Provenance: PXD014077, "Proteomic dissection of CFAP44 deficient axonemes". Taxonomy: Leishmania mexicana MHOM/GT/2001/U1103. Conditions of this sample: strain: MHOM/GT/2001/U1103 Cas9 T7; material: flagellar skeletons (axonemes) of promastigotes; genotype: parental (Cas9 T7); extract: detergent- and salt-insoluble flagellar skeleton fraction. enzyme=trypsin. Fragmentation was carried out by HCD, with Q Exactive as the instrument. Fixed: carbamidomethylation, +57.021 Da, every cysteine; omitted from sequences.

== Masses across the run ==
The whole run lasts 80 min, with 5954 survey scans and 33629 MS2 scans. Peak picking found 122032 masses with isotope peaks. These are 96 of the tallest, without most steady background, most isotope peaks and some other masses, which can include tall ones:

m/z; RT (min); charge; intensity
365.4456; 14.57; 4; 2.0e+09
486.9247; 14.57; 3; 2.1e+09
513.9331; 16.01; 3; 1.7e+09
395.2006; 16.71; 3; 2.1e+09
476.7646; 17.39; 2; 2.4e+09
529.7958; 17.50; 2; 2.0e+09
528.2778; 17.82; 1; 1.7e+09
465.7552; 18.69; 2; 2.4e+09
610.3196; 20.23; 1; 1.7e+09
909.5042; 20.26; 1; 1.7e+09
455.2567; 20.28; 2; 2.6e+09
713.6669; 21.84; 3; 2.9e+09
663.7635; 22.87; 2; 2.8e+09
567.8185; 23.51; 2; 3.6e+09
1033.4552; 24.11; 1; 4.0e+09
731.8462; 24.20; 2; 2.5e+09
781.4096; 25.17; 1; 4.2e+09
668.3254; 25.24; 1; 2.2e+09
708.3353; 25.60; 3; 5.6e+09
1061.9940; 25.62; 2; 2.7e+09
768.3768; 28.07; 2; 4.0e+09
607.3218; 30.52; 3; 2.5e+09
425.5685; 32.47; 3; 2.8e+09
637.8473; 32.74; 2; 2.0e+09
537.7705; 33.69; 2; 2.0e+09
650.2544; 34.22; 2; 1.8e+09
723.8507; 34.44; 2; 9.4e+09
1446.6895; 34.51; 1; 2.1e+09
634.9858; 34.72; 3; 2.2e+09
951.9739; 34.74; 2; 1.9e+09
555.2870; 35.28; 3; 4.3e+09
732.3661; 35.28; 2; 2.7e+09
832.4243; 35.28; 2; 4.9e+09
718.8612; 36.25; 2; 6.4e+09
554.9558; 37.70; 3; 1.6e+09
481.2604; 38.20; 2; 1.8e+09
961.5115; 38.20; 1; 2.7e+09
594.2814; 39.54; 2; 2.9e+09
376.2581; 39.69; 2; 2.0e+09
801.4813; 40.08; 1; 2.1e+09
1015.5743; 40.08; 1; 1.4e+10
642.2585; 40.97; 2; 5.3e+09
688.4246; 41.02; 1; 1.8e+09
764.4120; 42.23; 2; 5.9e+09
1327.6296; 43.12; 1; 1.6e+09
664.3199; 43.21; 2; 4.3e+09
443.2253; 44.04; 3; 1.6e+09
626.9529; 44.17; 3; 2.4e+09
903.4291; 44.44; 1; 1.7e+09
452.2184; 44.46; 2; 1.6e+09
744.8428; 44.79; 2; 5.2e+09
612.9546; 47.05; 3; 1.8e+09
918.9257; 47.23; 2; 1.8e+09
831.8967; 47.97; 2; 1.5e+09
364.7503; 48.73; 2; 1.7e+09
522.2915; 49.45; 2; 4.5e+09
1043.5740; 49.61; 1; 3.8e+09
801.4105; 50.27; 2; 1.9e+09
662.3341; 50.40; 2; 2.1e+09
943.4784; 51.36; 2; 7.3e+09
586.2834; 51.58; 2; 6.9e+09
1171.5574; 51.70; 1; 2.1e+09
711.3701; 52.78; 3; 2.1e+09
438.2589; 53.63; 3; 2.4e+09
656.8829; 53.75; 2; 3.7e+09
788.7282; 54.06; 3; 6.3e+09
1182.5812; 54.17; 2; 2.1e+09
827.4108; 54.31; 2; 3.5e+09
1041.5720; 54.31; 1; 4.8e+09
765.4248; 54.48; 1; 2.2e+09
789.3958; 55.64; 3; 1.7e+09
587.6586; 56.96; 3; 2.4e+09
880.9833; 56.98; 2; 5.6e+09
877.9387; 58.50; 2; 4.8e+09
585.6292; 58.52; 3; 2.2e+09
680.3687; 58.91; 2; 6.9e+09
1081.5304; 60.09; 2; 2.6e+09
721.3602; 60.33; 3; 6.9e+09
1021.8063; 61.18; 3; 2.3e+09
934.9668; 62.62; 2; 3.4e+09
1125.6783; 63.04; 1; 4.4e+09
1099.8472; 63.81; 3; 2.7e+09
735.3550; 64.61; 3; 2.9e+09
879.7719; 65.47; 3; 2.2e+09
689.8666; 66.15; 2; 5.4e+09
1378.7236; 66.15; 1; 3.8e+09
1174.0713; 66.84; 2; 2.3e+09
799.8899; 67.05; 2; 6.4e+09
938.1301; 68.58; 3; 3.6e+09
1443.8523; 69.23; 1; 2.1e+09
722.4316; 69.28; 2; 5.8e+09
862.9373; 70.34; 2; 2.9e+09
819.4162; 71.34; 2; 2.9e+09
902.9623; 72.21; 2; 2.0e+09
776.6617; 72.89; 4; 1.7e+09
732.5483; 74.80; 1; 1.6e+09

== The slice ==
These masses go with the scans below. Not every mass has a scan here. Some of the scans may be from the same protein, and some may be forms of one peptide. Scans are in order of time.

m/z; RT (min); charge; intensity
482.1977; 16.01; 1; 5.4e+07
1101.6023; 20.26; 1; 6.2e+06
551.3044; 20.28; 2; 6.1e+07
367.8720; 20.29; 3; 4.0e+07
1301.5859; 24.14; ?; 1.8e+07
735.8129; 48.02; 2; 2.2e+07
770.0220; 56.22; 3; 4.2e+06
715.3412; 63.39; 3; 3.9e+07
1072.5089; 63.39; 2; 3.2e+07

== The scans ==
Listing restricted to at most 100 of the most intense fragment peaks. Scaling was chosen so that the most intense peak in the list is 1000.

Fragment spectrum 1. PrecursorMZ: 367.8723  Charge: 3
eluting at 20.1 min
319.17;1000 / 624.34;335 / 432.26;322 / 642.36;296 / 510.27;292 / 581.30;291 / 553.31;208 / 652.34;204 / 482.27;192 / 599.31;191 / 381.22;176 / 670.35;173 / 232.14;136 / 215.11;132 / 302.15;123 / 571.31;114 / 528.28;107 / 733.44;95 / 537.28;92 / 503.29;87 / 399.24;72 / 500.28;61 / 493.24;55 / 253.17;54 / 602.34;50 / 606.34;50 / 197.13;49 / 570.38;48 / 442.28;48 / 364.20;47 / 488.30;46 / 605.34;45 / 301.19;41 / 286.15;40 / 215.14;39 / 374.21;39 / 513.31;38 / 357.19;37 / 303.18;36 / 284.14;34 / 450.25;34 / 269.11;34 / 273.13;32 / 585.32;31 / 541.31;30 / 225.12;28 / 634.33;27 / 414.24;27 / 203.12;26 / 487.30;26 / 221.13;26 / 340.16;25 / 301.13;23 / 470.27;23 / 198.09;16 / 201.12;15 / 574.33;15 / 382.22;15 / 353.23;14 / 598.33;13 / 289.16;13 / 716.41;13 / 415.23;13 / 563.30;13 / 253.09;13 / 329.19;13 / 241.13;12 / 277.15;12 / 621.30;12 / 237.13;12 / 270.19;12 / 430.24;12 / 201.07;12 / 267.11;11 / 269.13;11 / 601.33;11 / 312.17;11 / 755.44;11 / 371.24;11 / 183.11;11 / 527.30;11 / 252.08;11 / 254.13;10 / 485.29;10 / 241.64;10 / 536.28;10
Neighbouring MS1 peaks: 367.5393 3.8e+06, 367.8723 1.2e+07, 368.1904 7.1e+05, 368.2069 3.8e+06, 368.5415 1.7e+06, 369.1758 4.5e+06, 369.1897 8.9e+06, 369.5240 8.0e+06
Annotation:
int(IS-H2O): 183.11
int(IS): 201.12
y2-NH3: 215.11
a2: 215.14
b2-H2O: 225.12
y2: 232.14
int(LR): 270.19
int(RE): 286.15
y3-NH3: 302.15
y3: 319.17
int(REA): 357.19
a3: 371.24
b3-H2O: 381.22
b3: 399.24
y4-H2O: 414.24
y4-NH3: 415.23
y8^2+: 430.24
y4: 432.26
int(LREA): 470.27
y5-H2O: 485.29
a4: 500.28
y5: 503.29
b4-H2O: 510.27
b4: 528.28
y6: 574.33
b5-H2O: 581.30
b5: 599.31
a6: 642.36
b6-H2O: 652.34
b6: 670.35
Best candidate: ELREAAISGR (confident, 99%)

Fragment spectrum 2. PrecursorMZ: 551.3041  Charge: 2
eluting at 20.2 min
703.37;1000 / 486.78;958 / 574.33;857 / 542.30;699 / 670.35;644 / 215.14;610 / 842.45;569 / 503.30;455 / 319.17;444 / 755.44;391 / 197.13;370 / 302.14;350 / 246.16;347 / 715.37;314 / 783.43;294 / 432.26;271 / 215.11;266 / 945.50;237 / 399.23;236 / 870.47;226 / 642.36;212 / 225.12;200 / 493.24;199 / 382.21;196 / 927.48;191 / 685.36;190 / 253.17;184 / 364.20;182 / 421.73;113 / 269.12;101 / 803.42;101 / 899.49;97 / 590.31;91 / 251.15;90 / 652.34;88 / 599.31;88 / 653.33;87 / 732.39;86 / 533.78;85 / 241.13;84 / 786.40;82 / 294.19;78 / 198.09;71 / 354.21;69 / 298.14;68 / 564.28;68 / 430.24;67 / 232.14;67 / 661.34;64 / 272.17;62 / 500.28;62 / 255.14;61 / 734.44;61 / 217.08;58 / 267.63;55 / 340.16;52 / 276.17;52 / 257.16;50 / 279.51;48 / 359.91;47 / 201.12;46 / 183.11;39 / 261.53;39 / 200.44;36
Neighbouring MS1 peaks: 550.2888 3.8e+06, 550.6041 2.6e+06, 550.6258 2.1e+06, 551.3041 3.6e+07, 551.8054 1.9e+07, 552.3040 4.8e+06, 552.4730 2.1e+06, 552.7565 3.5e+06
Same neutral mass as scan 1, at another charge and at about the same time. Recurring here: scan 1's b5, b6, y2, y3, y4, y5, y6 and y8^2+.
Annotation:
int(IS-H2O): 183.11
int(IS): 201.12
y2-NH3: 215.11
a2: 215.14
b2-H2O: 225.12
y2: 232.14
y3-NH3: 302.14
y3: 319.17
b3-NH3: 382.21
b3: 399.23
y8-NH3^2+: 421.73
y8^2+: 430.24
y4: 432.26
y9^2+: 486.78
y5: 503.30
prec-H2O^2+: 542.30
y6: 574.33
b5: 599.31
a6: 642.36
b6-H2O: 652.34
b6-NH3: 653.33
b6: 670.35
y7-H2O: 685.36
y7: 703.37
a7: 755.44
b7: 783.43
y8-NH3: 842.45
b8: 870.47
a9: 899.49
b9: 927.48
Best candidate: ELREAAISGR (confident, 99%)

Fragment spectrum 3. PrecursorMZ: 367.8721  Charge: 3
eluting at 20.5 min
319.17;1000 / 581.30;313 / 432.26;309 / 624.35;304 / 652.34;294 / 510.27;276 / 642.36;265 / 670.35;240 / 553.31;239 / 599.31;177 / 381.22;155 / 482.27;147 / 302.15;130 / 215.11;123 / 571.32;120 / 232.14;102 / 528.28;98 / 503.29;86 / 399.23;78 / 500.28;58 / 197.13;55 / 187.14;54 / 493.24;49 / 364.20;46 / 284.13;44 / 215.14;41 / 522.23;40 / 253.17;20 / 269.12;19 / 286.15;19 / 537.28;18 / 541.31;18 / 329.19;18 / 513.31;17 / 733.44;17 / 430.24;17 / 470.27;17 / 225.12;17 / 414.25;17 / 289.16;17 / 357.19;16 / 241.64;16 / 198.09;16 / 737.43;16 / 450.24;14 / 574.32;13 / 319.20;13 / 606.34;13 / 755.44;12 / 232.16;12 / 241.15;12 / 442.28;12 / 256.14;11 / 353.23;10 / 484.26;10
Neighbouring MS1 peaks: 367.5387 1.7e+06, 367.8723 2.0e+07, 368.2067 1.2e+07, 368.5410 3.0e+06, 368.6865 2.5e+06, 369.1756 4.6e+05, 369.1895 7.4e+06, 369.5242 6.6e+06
Same precursor as scan 1 and at about the same time. The peaks in common include scan 1's b5, b6, y2, y3, y4, y5, y6 and y8^2+.
Annotation:
y2-NH3: 215.11
a2: 215.14
b2-H2O: 225.12
y2: 232.14
int(RE): 286.15
y3-NH3: 302.15
y3: 319.17
int(REA): 357.19
b3-H2O: 381.22
b3: 399.23
y4-H2O: 414.25
y8^2+: 430.24
y4: 432.26
int(LREA): 470.27
a4: 500.28
y5: 503.29
b4-H2O: 510.27
b4: 528.28
a5: 571.32
y6: 574.32
b5-H2O: 581.30
b5: 599.31
a6: 642.36
b6-H2O: 652.34
b6: 670.35
Best candidate: ELREAAISGR (confident, 99%)

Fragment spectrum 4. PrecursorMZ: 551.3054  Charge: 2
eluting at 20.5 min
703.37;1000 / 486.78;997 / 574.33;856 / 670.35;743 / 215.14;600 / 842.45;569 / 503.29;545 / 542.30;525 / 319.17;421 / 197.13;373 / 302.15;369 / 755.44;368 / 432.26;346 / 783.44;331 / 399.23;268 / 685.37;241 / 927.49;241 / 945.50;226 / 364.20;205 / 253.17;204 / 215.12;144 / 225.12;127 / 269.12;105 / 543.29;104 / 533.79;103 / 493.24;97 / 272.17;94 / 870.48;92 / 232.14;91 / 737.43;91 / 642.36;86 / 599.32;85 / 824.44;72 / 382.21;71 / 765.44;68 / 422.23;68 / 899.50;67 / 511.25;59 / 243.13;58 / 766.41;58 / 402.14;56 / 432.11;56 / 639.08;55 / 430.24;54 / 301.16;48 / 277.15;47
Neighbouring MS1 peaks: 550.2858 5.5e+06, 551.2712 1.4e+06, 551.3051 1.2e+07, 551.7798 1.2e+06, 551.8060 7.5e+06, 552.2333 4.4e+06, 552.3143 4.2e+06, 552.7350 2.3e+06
The same neutral mass as scan 1, in a different charge state and at about the same time. Recurring here: that scan's b5, b6, y2, y3, y4, y5, y6 and y8^2+.
Annotation:
y2-NH3: 215.12
a2: 215.14
b2-H2O: 225.12
y2: 232.14
b2: 243.13
y3-H2O: 301.16
y3-NH3: 302.15
y3: 319.17
b3-NH3: 382.21
b3: 399.23
y8^2+: 430.24
y4: 432.26
y9^2+: 486.78
y5: 503.29
b4-NH3: 511.25
prec-H2O^2+: 542.30
y6: 574.33
b5: 599.32
a6: 642.36
b6: 670.35
y7-H2O: 685.37
y7: 703.37
a7: 755.44
b7-NH3: 766.41
b7: 783.44
y8-NH3: 842.45
b8: 870.48
a9: 899.50
b9: 927.49
Best candidate: ELREAAISGR (confident, 99%)

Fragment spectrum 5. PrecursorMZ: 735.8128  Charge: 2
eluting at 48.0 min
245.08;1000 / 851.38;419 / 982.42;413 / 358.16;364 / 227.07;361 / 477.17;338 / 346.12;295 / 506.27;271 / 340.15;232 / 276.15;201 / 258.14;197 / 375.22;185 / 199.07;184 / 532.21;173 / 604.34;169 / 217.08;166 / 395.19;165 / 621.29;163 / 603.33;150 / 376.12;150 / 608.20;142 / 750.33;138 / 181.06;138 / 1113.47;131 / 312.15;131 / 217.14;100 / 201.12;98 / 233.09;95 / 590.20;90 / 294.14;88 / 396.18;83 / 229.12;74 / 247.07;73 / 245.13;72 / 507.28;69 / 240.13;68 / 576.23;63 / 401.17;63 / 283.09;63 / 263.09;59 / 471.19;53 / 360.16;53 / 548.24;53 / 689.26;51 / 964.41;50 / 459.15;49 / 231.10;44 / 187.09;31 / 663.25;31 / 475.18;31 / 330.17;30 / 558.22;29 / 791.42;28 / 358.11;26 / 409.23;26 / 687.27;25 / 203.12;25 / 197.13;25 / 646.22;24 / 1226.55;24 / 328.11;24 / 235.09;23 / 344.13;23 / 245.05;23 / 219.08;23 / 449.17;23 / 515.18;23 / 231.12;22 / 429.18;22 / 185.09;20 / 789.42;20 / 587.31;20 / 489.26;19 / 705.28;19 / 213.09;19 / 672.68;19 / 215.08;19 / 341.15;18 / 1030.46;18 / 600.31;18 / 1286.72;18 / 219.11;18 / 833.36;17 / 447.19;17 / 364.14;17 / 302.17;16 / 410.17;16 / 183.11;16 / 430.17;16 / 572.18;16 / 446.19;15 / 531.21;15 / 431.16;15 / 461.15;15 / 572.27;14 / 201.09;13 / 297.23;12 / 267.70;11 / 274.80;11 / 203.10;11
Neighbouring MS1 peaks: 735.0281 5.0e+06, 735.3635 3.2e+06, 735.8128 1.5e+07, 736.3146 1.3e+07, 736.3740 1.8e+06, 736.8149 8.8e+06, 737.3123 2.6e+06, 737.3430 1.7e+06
Annotation:
int(DL-CO): 201.12
int(TE-CO): 203.10
int(MV-CO): 203.12
int(TE-H2O): 213.09
int(MT-H2O): 215.08
a2: 217.08
int(LM-CO): 217.14
int(DM-CO): 219.08
b2-H2O: 227.07
int(DL): 229.12
int(TE): 231.10
int(MV): 231.12
int(MT): 233.09
int(MM-CO): 235.09
b2: 245.08
int(LM): 245.13
int(DM): 247.07
y2-H2O: 258.14
int(MM): 263.09
y2: 276.15
int(TED-H2O): 328.11
a3: 330.17
b3-H2O: 340.15
int(TED): 346.12
b3: 358.16
int(DLM): 360.16
y3: 375.22
int(EDM): 376.12
b4-H2O: 471.19
int(MTED): 477.17
y4: 506.27
y5: 621.29
y6: 750.33
y7: 851.38
y8-H2O: 964.41
y8: 982.42
y9: 1113.47
y10: 1226.55
Best candidate: EDLMMTEDMVEK (confident, 99%)

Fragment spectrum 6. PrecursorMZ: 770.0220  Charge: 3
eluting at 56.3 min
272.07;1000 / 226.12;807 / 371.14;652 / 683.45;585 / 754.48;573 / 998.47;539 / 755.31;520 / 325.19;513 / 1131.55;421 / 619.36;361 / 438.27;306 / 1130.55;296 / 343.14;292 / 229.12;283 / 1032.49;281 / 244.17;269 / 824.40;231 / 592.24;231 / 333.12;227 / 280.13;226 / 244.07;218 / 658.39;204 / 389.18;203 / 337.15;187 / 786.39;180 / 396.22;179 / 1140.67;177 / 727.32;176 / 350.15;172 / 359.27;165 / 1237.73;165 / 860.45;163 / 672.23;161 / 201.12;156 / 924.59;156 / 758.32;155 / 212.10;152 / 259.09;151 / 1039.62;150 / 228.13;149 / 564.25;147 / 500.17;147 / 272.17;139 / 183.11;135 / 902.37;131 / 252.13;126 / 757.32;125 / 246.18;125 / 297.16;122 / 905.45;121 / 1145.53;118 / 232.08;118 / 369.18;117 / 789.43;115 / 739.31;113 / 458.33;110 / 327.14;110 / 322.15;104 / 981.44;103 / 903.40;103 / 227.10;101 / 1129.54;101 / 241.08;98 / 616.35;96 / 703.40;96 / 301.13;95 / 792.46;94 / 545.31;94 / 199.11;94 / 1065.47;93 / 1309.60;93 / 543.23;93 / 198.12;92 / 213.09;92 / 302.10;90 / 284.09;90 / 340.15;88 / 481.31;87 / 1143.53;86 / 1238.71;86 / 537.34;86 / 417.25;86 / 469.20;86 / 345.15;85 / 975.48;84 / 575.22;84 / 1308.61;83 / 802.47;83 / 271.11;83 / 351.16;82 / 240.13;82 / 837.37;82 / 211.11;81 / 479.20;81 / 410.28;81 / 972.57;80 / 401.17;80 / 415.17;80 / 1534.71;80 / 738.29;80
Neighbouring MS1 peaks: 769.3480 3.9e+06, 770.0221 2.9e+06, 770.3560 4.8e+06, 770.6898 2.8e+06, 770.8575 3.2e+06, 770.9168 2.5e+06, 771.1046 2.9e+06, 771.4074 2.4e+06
Annotation:
y2: 244.17
b3-H2O: 327.14
b3: 345.15
b7-H2O: 757.32
y7: 786.39
y9-NH3: 981.44
y9: 998.47
y10: 1145.53
y11: 1308.61
y11 isotope: 1309.60
Best candidate: WTGMGLEPQYFPDGANHYPK (fairly confident, 85%)

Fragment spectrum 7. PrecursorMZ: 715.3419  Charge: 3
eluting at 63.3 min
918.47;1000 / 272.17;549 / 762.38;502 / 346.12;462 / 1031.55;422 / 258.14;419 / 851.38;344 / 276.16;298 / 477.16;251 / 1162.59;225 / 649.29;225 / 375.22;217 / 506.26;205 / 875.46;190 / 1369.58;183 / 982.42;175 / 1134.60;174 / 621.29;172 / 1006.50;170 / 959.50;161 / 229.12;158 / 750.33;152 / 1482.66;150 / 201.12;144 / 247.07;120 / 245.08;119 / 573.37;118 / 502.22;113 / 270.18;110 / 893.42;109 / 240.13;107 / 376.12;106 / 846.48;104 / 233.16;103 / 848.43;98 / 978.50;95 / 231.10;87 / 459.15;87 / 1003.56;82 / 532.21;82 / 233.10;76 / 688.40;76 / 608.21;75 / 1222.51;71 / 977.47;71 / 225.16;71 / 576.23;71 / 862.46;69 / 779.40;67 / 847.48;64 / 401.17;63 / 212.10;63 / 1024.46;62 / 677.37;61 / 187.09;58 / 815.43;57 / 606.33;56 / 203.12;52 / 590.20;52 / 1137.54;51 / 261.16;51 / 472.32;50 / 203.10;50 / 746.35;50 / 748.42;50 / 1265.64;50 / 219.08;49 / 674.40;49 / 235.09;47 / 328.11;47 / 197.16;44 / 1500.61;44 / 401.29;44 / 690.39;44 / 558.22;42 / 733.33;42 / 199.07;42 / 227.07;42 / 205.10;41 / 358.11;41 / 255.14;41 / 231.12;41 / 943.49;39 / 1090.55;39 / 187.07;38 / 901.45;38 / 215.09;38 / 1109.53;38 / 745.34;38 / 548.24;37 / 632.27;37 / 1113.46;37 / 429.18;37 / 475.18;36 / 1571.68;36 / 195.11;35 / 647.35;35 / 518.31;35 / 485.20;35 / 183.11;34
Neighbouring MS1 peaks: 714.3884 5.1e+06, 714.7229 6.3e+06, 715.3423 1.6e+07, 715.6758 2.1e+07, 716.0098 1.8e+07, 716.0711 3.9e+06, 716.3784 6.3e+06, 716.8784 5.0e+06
Against scan 5, the neutral mass is about 673.39 Da heavier. Shared peaks include scan 5's y2, y3, y4, y5, y6, y7, y8 and y9. Moved by the same mass: scan 5's b2 to 918.47 (b8 here), b3 to 1031.55 (b9 here).
Annotation:
y2-H2O: 258.14
b3: 270.18
y2: 276.16
int(TED-H2O): 328.11
int(TED): 346.12
int(EDM-H2O): 358.11
y3: 375.22
int(EDM): 376.12
int(EDMV): 475.18
int(MTED): 477.16
int(TRED): 502.22
y4: 506.26
int(LFTR): 518.31
y5: 621.29
b6: 674.40
y6: 750.33
y7: 851.38
b8-NH3: 901.45
b8: 918.47
y8: 982.42
a9: 1003.56
b9: 1031.55
y9: 1113.46
a10: 1134.60
b10: 1162.59
Best candidate: GVLFTREDLMMTEDMVEK (confident, 99%)

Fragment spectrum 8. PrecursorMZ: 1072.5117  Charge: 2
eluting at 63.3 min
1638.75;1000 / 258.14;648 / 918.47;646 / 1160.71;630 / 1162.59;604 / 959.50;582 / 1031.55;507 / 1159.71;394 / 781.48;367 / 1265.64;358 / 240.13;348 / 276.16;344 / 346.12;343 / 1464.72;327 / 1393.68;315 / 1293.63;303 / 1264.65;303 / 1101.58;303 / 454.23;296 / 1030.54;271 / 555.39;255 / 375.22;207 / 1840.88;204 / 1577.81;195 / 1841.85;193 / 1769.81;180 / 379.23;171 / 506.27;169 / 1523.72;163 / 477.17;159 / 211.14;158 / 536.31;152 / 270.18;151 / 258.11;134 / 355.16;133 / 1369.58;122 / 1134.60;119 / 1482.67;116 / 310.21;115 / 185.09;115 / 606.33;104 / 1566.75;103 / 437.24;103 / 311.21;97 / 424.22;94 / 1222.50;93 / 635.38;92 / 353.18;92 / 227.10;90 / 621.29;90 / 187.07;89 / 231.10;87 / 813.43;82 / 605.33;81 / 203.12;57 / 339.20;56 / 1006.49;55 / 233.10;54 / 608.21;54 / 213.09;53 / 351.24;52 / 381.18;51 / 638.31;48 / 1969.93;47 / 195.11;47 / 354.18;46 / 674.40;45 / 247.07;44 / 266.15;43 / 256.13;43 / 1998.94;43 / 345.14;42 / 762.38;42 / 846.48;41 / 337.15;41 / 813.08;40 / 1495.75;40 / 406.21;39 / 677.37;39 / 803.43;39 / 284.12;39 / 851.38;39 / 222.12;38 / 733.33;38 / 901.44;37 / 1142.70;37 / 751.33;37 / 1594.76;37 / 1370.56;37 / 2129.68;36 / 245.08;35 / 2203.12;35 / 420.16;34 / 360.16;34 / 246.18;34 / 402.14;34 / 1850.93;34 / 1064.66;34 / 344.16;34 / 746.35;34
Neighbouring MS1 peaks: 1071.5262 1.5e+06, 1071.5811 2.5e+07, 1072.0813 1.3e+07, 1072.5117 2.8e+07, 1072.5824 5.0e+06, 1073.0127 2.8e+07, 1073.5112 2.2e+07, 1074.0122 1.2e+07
Same neutral mass as scan 7, in a different charge state and at about the same time. Recurring here: scan 7's b8, b9, b10, y2, y3, y4, y5 and y7.
Annotation:
y2-H2O: 258.14
b3: 270.18
y2: 276.16
int(TED): 346.12
int(DLM): 360.16
y3: 375.22
int(MTED): 477.17
y4: 506.27
y5: 621.29
b11-H2O^2+: 638.31
b6: 674.40
b13^2+: 762.38
b7: 803.43
y7: 851.38
b8-NH3: 901.44
b8: 918.47
b9: 1031.55
a10: 1134.60
b10: 1162.59
a11: 1265.64
b11: 1293.63
b13: 1523.72
b14: 1638.75
b15: 1769.81
y16-H2O: 1969.93
Best candidate: GVLFTREDLMMTEDMVEK (confident, 99%)

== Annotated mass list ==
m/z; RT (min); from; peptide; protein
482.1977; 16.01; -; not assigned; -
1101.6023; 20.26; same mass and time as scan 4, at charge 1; ELREAAISGR; 60S acidic ribosomal protein P0 (E8NHJ8)
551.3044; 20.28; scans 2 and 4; ELREAAISGR; 60S acidic ribosomal protein P0 (E8NHJ8)
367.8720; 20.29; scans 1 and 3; ELREAAISGR; 60S acidic ribosomal protein P0 (E8NHJ8)
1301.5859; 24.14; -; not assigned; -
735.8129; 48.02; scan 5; EDLMMTEDMVEK; 60S acidic ribosomal protein P0 (E8NHJ8)
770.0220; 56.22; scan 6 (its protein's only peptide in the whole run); WTGMGLEPQYFPDGANHYPK; Aldose 1-epimerase-like protein (E9B5X8) (rests on one peptide)
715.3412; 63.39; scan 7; GVLFTREDLMMTEDMVEK; 60S acidic ribosomal protein P0 (E8NHJ8)
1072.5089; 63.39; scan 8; GVLFTREDLMMTEDMVEK; 60S acidic ribosomal protein P0 (E8NHJ8)

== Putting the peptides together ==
- Scans 1, 2, 3, 4, 5, 7 and 8: 3 peptides of 60S acidic ribosomal protein P0 (LMXM_27_1380, E8NHJ8). These scans cover residues 203-220 and 273-282 of its 322 residues.